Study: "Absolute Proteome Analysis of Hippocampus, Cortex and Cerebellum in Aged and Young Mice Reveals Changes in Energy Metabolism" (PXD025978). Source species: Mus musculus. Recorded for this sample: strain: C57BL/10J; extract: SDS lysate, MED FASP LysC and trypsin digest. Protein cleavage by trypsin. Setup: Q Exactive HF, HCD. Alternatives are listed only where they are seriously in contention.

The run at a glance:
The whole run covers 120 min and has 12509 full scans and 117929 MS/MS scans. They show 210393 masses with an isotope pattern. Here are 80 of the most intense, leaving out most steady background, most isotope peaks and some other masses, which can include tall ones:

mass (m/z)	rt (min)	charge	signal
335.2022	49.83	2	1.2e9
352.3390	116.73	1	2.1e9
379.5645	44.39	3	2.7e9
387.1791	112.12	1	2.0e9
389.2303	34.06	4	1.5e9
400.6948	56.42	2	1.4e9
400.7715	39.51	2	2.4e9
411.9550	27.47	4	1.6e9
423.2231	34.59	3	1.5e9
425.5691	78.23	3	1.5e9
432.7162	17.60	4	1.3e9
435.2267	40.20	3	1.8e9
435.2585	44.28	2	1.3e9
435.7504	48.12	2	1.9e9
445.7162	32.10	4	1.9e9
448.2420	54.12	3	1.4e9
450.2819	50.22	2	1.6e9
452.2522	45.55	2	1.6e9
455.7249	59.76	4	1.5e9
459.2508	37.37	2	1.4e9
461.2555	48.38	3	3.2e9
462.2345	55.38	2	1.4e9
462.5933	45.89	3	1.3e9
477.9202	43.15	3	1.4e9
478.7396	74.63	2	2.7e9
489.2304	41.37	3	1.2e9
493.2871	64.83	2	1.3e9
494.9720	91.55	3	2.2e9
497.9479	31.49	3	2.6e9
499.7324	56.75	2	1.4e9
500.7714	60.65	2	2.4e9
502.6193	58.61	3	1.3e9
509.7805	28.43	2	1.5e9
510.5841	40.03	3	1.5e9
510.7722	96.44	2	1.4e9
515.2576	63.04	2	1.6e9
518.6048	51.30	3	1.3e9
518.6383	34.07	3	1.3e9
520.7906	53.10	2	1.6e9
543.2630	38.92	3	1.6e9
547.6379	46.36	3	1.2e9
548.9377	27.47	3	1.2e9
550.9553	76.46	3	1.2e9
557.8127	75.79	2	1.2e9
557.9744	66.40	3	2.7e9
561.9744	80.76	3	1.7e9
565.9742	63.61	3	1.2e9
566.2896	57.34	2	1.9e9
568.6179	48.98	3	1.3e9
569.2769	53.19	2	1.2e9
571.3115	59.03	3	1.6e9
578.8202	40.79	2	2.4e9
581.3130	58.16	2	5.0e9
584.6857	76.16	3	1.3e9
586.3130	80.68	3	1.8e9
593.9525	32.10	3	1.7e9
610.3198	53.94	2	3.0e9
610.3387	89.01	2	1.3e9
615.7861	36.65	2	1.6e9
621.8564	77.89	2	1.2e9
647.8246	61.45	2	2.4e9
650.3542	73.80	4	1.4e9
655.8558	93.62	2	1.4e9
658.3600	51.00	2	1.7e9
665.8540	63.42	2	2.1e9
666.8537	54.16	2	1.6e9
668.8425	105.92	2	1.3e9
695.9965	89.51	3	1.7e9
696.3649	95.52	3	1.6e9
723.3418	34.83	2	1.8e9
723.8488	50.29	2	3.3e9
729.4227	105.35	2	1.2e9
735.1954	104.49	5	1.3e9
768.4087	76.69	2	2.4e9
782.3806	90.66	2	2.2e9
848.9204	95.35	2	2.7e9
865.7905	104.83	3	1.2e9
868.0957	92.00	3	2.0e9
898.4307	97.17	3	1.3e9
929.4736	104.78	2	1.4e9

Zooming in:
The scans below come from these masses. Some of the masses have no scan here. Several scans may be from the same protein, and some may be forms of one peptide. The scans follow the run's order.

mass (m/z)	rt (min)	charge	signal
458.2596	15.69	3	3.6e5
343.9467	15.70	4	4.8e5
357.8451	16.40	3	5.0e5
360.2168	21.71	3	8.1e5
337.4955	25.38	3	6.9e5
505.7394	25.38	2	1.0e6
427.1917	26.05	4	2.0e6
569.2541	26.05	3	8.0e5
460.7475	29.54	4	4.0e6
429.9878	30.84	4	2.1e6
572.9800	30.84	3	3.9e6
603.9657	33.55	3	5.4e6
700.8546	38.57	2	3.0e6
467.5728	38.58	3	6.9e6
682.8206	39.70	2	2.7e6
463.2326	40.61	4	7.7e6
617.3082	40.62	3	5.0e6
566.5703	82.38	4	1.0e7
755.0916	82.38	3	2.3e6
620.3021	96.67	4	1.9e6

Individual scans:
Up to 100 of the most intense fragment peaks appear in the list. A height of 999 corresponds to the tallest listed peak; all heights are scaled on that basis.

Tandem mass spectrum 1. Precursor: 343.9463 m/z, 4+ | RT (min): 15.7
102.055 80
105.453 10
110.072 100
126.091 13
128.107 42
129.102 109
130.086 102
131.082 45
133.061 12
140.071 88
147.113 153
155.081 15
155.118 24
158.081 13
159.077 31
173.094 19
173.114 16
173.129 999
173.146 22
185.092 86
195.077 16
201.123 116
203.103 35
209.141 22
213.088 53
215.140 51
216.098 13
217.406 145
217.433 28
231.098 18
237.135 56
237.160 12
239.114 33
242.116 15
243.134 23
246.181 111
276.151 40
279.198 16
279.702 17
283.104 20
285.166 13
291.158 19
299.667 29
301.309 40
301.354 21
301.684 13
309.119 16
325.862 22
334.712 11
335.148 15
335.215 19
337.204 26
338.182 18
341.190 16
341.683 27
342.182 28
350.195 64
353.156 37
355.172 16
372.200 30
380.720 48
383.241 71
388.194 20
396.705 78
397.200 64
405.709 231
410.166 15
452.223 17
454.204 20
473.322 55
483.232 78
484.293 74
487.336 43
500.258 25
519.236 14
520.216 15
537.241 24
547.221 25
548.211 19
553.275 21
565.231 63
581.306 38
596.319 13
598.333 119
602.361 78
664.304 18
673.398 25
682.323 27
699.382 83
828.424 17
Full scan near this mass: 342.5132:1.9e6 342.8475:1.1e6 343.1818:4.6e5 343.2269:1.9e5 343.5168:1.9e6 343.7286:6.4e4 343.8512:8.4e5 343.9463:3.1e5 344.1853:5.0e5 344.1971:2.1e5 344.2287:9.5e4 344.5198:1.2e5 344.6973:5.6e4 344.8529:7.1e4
Peak identities:
147.113	y1 +K
246.181	y2 +V
473.322	y4 +AR
237.160	y4^2
602.361	y5 +E
301.684	y5^2
673.398	y6 +A
337.204	y6^2
380.720	y7^2 +S
285.166	b2 +QR
372.200	b3 +S
500.258	b4 +Q
129.102	y1-18
130.086	y1-17
355.172	b3-17
483.232	b4-17
242.116	b4-17^2
596.319	b5-17
341.683	b6-18^2
342.182	b6-17^2
102.055	Imm-E
Leading candidate: QRSQISAEARVK (confidence 99%)
Likely also present: SLETNTHVK [z=3] - b2 201.123, y3 383.241, y5 598.333, y6 699.382, y7 828.424

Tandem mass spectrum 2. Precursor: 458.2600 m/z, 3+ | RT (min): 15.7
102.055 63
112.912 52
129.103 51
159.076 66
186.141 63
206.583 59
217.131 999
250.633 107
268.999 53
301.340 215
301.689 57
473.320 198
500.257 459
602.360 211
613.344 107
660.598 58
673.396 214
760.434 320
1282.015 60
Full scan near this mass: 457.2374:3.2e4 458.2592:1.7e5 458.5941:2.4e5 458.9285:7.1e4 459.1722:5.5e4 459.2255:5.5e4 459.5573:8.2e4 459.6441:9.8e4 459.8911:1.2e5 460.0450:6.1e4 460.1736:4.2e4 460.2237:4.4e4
Same neutral mass as scan 1, at another charge and at about the same time. Recurring here: scan 1's b4, y4, y5, y5^2 and y6.
Peak identities:
473.320	y4
602.360	y5 +E
301.689	y5^2
673.396	y6 +A
760.434	y7 +S
500.257	b4
250.633	b4^2
613.344	b5 +I
129.103	y1-18
159.076	int(SA)
102.055	Imm-E
Leading candidate: QRSQISAEARVK (confidence 90%)

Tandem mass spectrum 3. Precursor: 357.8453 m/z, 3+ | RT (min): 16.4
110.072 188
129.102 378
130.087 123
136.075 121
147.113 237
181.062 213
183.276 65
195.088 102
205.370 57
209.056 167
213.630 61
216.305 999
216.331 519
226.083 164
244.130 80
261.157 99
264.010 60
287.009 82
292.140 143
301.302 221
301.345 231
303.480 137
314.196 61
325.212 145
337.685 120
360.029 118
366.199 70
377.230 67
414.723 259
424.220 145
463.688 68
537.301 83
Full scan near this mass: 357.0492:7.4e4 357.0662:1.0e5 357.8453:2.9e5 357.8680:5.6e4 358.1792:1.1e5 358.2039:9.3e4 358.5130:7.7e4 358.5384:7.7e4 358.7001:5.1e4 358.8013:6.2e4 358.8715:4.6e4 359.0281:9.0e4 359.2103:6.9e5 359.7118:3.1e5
Peak identities:
147.113	y1 +K
261.157	y2 +N
424.220	y3 +Y
537.301	y4 +I
337.685	y5^2 +H
366.199	y6^2 +G
414.723	y7^2 +P
129.102	y1-18
130.087	y1-17
244.130	y2-17
226.083	b2-18
292.140	int(PGH)
110.072	Imm-H
136.075	Imm-Y
Leading candidate: ENPGHIYNK (confidence 99%)

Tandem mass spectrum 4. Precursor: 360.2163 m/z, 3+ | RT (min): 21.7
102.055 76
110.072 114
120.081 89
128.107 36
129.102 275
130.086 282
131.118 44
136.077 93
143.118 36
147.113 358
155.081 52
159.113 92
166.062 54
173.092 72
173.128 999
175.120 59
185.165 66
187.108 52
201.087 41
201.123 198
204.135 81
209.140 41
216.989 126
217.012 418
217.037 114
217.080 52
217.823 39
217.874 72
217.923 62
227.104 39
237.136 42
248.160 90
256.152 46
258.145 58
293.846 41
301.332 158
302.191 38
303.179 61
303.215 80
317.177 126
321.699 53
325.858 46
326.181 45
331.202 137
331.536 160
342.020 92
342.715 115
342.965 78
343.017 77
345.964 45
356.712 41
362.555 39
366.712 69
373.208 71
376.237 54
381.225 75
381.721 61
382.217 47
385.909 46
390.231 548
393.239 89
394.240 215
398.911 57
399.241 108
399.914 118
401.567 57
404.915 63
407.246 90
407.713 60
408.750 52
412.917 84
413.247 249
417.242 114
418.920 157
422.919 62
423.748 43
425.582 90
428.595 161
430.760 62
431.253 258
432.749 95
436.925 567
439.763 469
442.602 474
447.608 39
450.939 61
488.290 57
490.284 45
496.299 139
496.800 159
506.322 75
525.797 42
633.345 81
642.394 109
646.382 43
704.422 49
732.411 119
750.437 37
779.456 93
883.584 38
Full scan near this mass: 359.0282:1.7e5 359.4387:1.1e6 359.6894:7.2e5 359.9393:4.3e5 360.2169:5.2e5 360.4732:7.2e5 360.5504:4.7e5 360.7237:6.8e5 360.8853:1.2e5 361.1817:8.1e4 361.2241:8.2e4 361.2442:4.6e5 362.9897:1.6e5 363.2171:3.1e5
Peak identities:
147.113	y1 +K
373.208	y3 +PE
187.108	y3^2
642.394	y5 +RL
321.699	y5^2
779.456	y6 +H
390.231	y6^2
439.763	y7^2 +V
201.123	b2 +SL
129.102	y1-18
130.086	y1-17
258.145	y2-18
381.225	y6-18^2
381.721	y6-17^2
430.760	y7-18^2
431.253	y7-17^2
393.239	b7-18^2
173.128	a2
506.322	int(LVHR)
102.055	Imm-E
110.072	Imm-H
Leading candidate: SLVHRLPEK (confidence 99%)

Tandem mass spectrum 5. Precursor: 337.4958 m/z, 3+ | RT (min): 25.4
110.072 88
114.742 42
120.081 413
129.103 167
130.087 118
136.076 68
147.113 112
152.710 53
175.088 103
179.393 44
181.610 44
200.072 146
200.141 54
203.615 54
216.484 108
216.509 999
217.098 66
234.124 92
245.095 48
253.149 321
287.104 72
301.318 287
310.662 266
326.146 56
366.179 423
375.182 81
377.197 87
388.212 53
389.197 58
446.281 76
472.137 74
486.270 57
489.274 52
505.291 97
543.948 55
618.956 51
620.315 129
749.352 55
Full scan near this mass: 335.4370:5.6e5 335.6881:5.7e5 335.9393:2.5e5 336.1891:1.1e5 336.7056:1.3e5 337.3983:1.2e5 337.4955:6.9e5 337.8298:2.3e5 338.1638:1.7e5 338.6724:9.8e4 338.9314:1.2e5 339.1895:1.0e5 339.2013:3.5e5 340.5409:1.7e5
Peak identities:
147.113	y1 +K
203.615	y3^2 +RC
505.291	y4 +V
253.149	y4^2
620.315	y5 +D
310.662	y5^2
749.352	y6 +E
375.182	y6^2
129.103	y1-18
130.087	y1-17
388.212	y3-18
389.197	y3-17
366.179	y6-18^2
245.095	b2-17
234.124	a2
120.081	Imm-F
Leading candidate: NFEDVRCK (confidence 99%)

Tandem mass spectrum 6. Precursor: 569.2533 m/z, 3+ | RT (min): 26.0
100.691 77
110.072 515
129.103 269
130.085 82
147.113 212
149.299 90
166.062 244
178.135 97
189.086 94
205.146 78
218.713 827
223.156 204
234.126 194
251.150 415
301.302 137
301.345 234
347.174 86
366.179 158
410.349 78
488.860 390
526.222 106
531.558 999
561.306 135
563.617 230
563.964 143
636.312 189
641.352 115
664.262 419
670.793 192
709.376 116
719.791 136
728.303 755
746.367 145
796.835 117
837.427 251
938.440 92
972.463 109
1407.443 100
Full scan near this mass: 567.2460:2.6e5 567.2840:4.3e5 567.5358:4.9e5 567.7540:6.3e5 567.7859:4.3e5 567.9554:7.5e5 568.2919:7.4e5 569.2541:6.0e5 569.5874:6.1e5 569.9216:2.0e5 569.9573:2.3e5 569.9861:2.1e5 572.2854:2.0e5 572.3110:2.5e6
Peak identities:
147.113	y1 +K
670.793	y10^2
728.303	y11^2 +D
796.835	y12^2 +H
531.558	y12^3
251.150	b2 +LH
366.179	b3 +D
129.103	y1-18
130.085	y1-17
719.791	y11-17^2
223.156	a2
110.072	Imm-H
Leading candidate: LHDMEMERDMDRK (confidence 90%)

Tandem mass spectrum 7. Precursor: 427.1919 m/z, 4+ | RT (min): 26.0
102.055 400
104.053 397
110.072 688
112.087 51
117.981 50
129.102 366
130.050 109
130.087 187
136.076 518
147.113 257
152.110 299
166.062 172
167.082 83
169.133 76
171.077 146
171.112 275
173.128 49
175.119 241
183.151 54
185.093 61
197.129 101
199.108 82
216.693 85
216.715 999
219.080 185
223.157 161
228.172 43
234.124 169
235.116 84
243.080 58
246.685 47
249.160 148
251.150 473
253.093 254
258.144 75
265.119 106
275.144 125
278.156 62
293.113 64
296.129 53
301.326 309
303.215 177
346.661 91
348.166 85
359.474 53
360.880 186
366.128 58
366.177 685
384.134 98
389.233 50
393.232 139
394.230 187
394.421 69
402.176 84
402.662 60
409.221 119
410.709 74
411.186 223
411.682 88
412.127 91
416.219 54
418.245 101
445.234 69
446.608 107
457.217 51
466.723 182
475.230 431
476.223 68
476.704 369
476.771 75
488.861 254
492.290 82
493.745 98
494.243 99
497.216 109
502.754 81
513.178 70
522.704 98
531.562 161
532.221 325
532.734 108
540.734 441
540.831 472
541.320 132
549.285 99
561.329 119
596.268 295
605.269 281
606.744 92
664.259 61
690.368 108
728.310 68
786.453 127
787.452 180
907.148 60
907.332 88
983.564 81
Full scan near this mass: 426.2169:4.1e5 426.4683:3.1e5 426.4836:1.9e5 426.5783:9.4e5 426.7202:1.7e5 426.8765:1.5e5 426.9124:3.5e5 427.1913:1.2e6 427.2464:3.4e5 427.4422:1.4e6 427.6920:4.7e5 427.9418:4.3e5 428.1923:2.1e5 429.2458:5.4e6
Same neutral mass as scan 6, at another charge and at about the same time. The peaks in common include that scan's b2, b3, y1, y11^2 and y12^3.
Peak identities:
147.113	y1 +K
303.215	y2 +R
152.110	y2^2
418.245	y3 +D
549.285	y4 +M
275.144	y4^2
410.709	y6^2 +RD
475.230	y7^2 +E
605.269	y9^2 +EM
728.310	y11^2 +DM
531.562	y12^3 +H
251.150	b2 +LH
366.177	b3 +D
497.216	b4 +M
129.102	y1-18
130.087	y1-17
466.723	y7-17^2
596.268	y9-18^2
348.166	b3-18
223.157	a2
384.134	int(HDM)
513.178	int(HDME)
532.221	int(MERD)
102.055	Imm-E
104.053	Imm-M
110.072	Imm-H
112.087	Imm-R-17
Leading candidate: LHDMEMERDMDRK (confidence 99%)

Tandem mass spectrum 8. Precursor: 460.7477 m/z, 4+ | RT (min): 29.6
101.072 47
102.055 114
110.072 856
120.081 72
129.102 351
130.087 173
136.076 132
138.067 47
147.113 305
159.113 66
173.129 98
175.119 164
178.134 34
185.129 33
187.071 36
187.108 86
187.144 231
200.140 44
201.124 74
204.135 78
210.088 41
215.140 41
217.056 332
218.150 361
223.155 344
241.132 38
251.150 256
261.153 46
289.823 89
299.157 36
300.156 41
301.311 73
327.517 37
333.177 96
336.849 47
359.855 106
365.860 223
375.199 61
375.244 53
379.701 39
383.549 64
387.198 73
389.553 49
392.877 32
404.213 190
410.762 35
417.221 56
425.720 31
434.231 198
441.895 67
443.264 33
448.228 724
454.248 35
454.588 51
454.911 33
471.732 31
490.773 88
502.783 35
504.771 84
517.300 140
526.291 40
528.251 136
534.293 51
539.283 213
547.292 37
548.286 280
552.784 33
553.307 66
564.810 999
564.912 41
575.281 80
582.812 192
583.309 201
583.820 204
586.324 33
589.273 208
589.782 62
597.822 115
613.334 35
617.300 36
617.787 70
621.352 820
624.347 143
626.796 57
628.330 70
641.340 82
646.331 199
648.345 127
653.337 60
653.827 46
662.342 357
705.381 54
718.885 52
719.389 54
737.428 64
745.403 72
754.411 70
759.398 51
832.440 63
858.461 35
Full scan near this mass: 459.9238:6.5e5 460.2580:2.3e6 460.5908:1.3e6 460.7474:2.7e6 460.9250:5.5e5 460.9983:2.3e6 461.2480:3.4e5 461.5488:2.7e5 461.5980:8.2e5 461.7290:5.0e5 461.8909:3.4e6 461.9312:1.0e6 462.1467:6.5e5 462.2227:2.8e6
Peak identities:
147.113	y1 +K
218.150	y2 +A
333.177	y3 +D
404.213	y4 +A
517.300	y5 +L
745.403	y7 +VE
832.440	y8 +S
387.198	b3 +RTE
379.701	b6^2 +SRQ
448.228	b7^2 +H
299.157	b7^3
504.771	b8^2 +L
336.849	b8^3
548.286	b9^2 +S
365.860	b9^3
597.822	b10^2 +V
662.342	b11^2 +E
441.895	b11^3
718.885	b12^2 +L
754.411	b13^2 +A
129.102	y1-18
130.087	y1-17
200.140	y2-18
201.124	y2-17
628.330	y6-18
241.132	b2-17
539.283	b9-18^2
653.337	b11-18^2
653.827	b11-17^2
300.156	int(LAD)
101.072	Imm-Q
102.055	Imm-E
110.072	Imm-H
719.389	b12^2 iso1
Leading candidate: RTESRQHLSVELADAK (confidence 99%)

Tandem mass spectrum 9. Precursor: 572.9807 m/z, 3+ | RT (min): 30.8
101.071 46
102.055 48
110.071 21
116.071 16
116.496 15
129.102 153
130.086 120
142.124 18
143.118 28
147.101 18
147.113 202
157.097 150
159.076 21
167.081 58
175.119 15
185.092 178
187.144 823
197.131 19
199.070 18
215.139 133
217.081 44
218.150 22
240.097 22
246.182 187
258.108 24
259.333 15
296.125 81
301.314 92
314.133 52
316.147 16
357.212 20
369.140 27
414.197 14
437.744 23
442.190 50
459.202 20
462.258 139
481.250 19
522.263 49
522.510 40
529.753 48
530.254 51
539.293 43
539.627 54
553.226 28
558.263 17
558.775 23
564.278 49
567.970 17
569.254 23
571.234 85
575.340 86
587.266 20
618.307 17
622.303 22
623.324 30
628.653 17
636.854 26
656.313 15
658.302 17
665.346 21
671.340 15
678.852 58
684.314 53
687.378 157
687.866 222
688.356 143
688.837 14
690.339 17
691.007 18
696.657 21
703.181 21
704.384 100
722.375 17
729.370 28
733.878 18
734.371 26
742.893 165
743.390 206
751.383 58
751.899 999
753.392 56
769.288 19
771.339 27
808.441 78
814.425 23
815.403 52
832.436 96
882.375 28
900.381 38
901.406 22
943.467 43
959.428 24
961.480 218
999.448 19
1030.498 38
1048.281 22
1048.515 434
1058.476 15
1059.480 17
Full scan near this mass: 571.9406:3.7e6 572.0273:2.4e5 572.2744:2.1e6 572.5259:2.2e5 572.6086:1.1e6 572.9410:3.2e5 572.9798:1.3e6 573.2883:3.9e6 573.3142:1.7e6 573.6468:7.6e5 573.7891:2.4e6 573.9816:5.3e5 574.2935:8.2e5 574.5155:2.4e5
Peak identities:
147.113	y1 +K
437.744	y7^2
636.854	y10^2 +LRE
687.378	y11^2 +T
751.899	y12^2 +E
808.441	y13^2 +I
539.293	y13^3
215.139	b2 +TI
665.346	b11^2
729.370	b12^2 +Q
129.102	y1-18
130.086	y1-17
742.893	y12-18^2
197.131	b2-18
187.144	a2
199.070	int(SE-18)
217.081	int(SE)
101.071	Imm-Q
102.055	Imm-E
539.627	y13^3 iso1
743.390	y12-18^2 iso1
Leading candidate: TIETLRENSERQIK (confidence 99%)

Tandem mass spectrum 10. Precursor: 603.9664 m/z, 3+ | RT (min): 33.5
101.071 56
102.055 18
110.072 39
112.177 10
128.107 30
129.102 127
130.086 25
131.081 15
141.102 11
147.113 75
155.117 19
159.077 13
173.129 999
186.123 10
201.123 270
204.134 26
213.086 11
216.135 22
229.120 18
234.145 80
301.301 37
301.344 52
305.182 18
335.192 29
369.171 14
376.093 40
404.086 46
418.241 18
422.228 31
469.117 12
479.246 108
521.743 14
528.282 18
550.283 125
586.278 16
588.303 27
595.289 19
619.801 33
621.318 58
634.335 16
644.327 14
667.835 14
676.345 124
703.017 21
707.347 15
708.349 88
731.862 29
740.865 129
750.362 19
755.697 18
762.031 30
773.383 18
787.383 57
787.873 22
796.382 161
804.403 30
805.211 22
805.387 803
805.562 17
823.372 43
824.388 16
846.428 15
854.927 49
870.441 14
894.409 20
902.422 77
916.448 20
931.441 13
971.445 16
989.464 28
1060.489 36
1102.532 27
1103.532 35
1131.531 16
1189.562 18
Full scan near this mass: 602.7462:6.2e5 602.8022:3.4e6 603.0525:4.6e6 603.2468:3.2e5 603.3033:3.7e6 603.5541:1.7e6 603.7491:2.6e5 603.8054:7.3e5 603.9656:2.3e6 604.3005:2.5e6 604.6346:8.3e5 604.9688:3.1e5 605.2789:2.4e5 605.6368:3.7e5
Peak identities:
147.113	y1 +K
234.145	y2 +S
335.192	y3 +T
422.228	y4 +S
479.246	y5 +G
550.283	y6 +A
621.318	y7 +A
708.349	y8 +S
823.372	y9 +D
894.409	y10 +A
619.801	y13^2 +RST
676.345	y14^2 +L
740.865	y15^2 +E
805.387	y16^2 +E
854.927	y17^2 +V
201.123	b2 +TV
1102.532	b10
1189.562	b11 +S
595.289	b11^2
129.102	y1-18
130.086	y1-17
216.135	y2-18
667.835	y14-17^2
731.862	y15-18^2
796.382	y16-18^2
586.278	b11-18^2
173.129	a2
131.081	int(SA-28)
159.077	int(SA)
229.120	int(VE)
102.055	Imm-E
1103.532	b10 iso1
Leading candidate: TVEELRSTADSAAGSTSK (confidence 99%)

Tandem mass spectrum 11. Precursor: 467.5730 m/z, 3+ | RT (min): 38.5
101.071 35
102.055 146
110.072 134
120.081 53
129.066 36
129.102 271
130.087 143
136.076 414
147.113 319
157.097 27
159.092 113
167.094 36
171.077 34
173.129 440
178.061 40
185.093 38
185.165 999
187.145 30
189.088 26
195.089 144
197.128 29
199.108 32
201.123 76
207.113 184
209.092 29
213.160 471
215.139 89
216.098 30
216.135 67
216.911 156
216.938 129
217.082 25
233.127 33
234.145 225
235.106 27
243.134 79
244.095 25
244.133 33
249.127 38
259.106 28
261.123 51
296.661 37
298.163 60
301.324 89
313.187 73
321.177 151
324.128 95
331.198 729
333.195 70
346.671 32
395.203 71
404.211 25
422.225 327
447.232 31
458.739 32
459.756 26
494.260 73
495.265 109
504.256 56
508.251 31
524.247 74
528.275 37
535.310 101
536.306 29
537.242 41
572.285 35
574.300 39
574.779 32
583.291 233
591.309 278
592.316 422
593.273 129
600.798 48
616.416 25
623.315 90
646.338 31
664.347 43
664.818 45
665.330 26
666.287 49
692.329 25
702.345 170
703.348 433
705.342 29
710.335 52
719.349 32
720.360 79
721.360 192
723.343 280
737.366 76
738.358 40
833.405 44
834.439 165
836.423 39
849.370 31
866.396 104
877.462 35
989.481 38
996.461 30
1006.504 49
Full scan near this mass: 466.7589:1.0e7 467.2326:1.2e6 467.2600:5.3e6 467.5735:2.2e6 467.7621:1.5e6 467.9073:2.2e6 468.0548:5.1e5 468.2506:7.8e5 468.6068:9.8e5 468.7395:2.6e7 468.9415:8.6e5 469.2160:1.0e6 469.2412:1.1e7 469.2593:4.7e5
Peak identities:
147.113	y1 +K
234.145	y2 +S
321.177	y3 +S
422.225	y4 +T
535.310	y5 +L
664.347	y6 +E
877.462	y8 +VN
1006.504	y9 +E
572.285	y10^2 +H
600.798	y11^2 +G
201.123	b2 +SL
395.203	b4 +GH
524.247	b5 +E
623.315	b6 +V
737.366	b7 +N
866.396	b8 +E
129.102	y1-18
130.087	y1-17
216.135	y2-18
404.211	y4-18
646.338	y6-18
989.481	y9-17
719.349	b7-18
849.370	b8-17
173.129	a2
324.128	int(GHE)
102.055	Imm-E
110.072	Imm-H
Leading candidate: SLGHEVNELTSSK (confidence 99%)

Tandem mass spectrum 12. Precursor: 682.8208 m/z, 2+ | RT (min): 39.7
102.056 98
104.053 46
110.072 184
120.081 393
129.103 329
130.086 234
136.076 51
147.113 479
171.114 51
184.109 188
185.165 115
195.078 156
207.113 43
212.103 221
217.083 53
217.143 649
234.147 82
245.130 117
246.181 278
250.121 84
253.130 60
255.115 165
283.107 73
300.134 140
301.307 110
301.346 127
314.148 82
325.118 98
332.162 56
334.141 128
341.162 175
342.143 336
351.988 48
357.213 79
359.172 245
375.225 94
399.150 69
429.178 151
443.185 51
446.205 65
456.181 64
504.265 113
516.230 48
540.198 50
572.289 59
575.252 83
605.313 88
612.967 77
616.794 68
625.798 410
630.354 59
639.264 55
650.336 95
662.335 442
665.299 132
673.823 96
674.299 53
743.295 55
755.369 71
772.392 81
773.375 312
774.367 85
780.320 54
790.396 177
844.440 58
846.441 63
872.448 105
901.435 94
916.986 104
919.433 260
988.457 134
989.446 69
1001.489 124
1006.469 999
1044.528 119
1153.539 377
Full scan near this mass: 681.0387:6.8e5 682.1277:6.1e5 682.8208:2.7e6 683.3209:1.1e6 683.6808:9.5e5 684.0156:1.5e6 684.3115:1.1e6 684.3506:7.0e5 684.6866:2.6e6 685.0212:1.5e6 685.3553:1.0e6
Peak identities:
147.113	y1 +K
246.181	y2 +V
375.225	y3 +E
504.265	y4 +E
605.313	y5 +T
662.335	y6 +G
790.396	y7 +Q
919.433	y8 +E
1006.469	y9 +S
1153.539	y10 +F
625.798	y11^2 +P
212.103	b2 +NP
359.172	b3 +F
446.205	b4 +S
575.252	b5 +E
129.103	y1-18
130.086	y1-17
357.213	y3-18
773.375	y7-17
901.435	y8-18
988.457	y9-18
989.446	y9-17
616.794	y11-18^2
195.078	b2-17
341.162	b3-18
342.143	b3-17
429.178	b4-17
743.295	b7-17
184.109	a2
217.083	int(SE)
245.130	int(PF)
314.148	int(PFS-18)
332.162	int(PFS)
102.056	Imm-E
120.081	Imm-F
Leading candidate: NPFSEQGTEEVK (confidence 99%)

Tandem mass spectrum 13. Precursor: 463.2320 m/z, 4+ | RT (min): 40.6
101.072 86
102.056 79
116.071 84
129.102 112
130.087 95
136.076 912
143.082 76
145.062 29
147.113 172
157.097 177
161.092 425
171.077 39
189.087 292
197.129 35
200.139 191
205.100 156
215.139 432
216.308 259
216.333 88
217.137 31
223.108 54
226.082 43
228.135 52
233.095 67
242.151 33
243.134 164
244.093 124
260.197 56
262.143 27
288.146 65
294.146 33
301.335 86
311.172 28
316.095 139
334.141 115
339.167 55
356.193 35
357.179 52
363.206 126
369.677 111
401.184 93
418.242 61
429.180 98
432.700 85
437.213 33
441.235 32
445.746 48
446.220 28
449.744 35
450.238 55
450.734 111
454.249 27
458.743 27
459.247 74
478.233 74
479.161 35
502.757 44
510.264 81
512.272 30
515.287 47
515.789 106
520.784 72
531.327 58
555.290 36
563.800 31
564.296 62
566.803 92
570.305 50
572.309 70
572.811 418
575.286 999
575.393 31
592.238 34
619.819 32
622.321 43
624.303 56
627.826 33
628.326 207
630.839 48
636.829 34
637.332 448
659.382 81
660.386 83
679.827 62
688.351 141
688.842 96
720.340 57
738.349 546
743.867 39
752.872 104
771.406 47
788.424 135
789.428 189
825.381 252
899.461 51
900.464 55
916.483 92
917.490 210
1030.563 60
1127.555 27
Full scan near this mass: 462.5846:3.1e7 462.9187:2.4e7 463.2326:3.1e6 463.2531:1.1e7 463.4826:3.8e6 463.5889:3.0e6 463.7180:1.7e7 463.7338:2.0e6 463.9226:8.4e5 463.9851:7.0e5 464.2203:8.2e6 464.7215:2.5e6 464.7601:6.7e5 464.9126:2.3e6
Peak identities:
147.113	y1 +K
262.143	y2 +D
445.746	y8^2
510.264	y9^2 +E
566.803	y10^2 +L
630.839	y11^2 +Q
688.351	y12^2 +D
752.872	y13^2 +E
233.095	b2 +TM
129.102	y1-18
130.087	y1-17
622.321	y11-17^2
679.827	y12-17^2
743.867	y13-18^2
205.100	a2
101.072	Imm-Q
102.056	Imm-E
Leading candidate: TMLEDQLEGTRARSDK (confidence 90%)
Likely also present: IENLQEQLRDK [z=3] - b2 243.134, b3 357.179, y3 418.242, y4 531.327, y5 659.382, y6 788.424, y7 916.483

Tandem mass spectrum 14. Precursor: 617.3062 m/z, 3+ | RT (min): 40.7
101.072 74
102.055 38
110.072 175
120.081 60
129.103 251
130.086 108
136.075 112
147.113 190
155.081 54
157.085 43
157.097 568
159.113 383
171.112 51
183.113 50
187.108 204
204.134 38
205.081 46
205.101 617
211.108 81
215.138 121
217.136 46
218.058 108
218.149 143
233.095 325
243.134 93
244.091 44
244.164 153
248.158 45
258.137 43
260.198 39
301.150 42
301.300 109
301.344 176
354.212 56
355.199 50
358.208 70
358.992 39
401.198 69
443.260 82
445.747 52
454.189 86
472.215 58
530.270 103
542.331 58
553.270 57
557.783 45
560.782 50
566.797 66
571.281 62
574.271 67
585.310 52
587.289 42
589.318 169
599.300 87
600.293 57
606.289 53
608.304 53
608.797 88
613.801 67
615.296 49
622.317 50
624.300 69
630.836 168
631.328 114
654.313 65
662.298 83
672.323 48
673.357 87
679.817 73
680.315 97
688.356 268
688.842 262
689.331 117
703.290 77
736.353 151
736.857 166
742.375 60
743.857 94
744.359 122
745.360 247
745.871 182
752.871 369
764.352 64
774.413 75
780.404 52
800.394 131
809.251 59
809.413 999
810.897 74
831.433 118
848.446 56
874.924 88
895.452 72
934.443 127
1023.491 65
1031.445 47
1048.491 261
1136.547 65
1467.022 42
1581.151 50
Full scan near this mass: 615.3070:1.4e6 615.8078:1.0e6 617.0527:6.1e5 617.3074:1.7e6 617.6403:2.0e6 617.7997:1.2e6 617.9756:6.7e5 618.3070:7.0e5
Same neutral mass as scan 13, at another charge and at about the same time. Recurring here: scan 13's b2, y1, y8^2, y11^2, y12^2 and y13^2.
Peak identities:
147.113	y1 +K
445.747	y8^2
630.836	y11^2 +QLE
688.356	y12^2 +D
752.871	y13^2 +E
809.413	y14^2 +L
233.095	b2 +TM
129.103	y1-18
130.086	y1-17
622.317	y11-17^2
744.359	y13-17^2
742.375	b13-18^2
205.101	a2
101.072	Imm-Q
102.055	Imm-E
Leading candidate: TMLEDQLEGTRARSDK (confidence 99%)
Likely also present: SVNCGTMVAQPK [z=2] - b2 187.108, y2 244.164, b3 301.150, y4 443.260, y5 542.331, y7 774.413, y9 934.443, y10 1048.491

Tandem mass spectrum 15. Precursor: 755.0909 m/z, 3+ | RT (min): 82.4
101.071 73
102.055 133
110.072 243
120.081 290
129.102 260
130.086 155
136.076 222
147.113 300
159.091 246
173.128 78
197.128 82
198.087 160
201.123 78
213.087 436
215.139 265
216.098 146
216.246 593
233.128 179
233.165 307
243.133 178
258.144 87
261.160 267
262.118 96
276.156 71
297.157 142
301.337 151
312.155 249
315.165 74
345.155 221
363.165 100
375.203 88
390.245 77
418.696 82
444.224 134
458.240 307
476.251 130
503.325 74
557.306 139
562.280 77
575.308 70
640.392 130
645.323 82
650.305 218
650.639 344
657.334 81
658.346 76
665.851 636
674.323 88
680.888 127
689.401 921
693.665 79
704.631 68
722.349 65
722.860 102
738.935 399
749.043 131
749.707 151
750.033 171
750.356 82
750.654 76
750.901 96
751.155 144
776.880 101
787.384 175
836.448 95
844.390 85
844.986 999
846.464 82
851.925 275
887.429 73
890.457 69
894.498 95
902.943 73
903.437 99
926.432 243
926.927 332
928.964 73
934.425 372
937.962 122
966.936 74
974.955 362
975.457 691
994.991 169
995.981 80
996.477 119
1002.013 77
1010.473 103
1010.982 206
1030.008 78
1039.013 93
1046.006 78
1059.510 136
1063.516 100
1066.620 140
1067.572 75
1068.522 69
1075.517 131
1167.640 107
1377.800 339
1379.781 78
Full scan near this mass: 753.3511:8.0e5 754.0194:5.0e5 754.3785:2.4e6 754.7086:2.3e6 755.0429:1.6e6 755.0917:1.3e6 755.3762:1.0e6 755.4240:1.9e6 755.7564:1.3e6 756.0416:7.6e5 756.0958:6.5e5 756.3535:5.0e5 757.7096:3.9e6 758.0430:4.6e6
Peak identities:
147.113	y1 +K
390.245	y3 +SR
503.325	y4 +L
640.392	y5 +H
1066.620	y9
1167.640	y10 +T
1377.800	y12 +PL
689.401	y12^2
738.935	y13^2 +V
844.986	y15^2 +PD
894.498	y16^2 +V
261.160	b2 +IF
375.203	b3 +N
476.251	b4 +T
575.308	b5 +V
787.384	b7 +PD
129.102	y1-18
130.086	y1-17
680.888	y12-17^2
836.448	y15-17^2
458.240	b4-18
557.306	b5-18
233.165	a2
297.157	int(NTV-18)
312.155	int(VPD)
315.165	int(NTV)
345.155	int(FNT-18)
363.165	int(FNT)
101.071	Imm-Q
110.072	Imm-H
120.081	Imm-F
Leading candidate: IFNTVPDVPLTNAQLHLSRK (confidence 99%)

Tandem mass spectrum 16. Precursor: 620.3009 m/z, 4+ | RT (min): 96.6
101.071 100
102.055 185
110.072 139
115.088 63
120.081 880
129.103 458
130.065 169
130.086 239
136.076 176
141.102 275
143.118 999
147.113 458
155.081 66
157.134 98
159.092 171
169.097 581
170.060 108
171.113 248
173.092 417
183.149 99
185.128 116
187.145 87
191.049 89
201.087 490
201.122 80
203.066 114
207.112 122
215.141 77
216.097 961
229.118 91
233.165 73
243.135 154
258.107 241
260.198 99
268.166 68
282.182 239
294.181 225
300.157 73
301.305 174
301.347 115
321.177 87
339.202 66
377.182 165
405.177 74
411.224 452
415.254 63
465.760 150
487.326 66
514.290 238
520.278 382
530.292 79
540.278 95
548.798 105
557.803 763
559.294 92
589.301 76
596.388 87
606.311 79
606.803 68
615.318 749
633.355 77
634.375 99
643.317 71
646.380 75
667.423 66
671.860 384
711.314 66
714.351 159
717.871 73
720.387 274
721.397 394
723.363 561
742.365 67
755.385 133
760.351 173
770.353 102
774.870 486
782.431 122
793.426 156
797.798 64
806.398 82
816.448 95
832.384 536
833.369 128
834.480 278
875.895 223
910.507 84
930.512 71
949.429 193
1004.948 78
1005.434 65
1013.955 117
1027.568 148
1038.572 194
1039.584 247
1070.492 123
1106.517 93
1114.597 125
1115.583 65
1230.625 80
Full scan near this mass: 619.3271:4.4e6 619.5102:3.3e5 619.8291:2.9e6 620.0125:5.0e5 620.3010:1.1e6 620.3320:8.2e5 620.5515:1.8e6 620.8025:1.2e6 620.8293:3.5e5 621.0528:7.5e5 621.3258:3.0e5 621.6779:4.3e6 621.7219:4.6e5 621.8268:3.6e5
Peak identities:
147.113	y1 +K
260.198	y2 +L
646.380	y5 +RET
930.512	y7 +HF
465.760	y7^2
1027.568	y8 +P
514.290	y8^2
1114.597	y9 +S
557.803	y9^2
615.318	y10^2 +D
671.860	y11^2 +L
723.363	y12^2 +C
774.870	y13^2 +C
832.384	y14^2 +D
875.895	y15^2 +S
949.429	y16^2 +F
1013.955	y17^2 +E
1070.492	y18^2 +L
171.113	b2 +GL
268.166	b3 +P
339.202	b4 +A
129.103	y1-18
130.086	y1-17
548.798	y9-18^2
606.311	y10-18^2
606.803	y10-17^2
714.351	y12-18^2
1004.948	y17-18^2
1005.434	y17-17^2
143.118	a2
141.102	int(PA-28)
157.134	int(AL-28)
169.097	int(PA)
185.128	int(AL)
187.145	int(TL-28)
201.122	int(LD-28)
203.066	int(SD)
215.141	int(TL)
229.118	int(LD)
243.135	int(LE)
282.182	int(LPA)
411.224	int(PALE)
102.055	Imm-E
110.072	Imm-H
120.081	Imm-F
Leading candidate: GLPALEFSDCCLDSPHFRETLK (confidence 99%)

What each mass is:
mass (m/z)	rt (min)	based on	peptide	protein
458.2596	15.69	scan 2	QRSQISAEARVK	Ccdc88a
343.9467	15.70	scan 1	QRSQISAEARVK	Ccdc88a
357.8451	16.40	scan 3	ENPGHIYNK	Tmem9b
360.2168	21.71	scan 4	SLVHRLPEK	Arhgap26
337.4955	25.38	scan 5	NFEDVRCK	Tmem9b
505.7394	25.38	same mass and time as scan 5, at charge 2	NFEDVRCK	Tmem9b
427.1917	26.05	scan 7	LHDMEMERDMDRK	Ccdc88a
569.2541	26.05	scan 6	LHDMEMERDMDRK	Ccdc88a
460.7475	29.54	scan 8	RTESRQHLSVELADAK	Ccdc88a
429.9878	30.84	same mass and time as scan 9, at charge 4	TIETLRENSERQIK	Ccdc88a
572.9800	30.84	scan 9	TIETLRENSERQIK	Ccdc88a
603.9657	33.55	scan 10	TVEELRSTADSAAGSTSK	Ccdc88a
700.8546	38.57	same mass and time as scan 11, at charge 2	SLGHEVNELTSSK	Ccdc88a
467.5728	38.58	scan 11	SLGHEVNELTSSK	Ccdc88a
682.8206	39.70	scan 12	NPFSEQGTEEVK	Ccdc88a
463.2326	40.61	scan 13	TMLEDQLEGTRARSDK	Ccdc88a
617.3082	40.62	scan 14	TMLEDQLEGTRARSDK	Ccdc88a
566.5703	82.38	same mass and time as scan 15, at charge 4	IFNTVPDVPLTNAQLHLSRK	Arhgap26
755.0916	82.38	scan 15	IFNTVPDVPLTNAQLHLSRK	Arhgap26
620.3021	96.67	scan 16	GLPALEFSDCCLDSPHFRETLK	Arhgap26

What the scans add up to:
- Scans 1, 2, 6, 7, 8, 9, 10, 11, 12, 13 and 14: 8 peptides of Girdin (Ccdc88a, Q5SNZ0). These scans cover residues 111-122, 242-257, 361-376, 391-403, 449-461, 475-492, 541-554 and 572-583 of its 1873 residues.
- Scans 3 and 5: 2 peptides of Transmembrane protein 9B (Tmem9b, Q9JJR8). These scans cover residues 37-44 and 52-60 of its 199 residues.
- Scans 4, 15 and 16: 3 peptides of Rho GTPase-activating protein 26 (Arhgap26, Q6ZQ82). These scans cover residues 2-23, 491-499 and 567-586 of its 814 residues.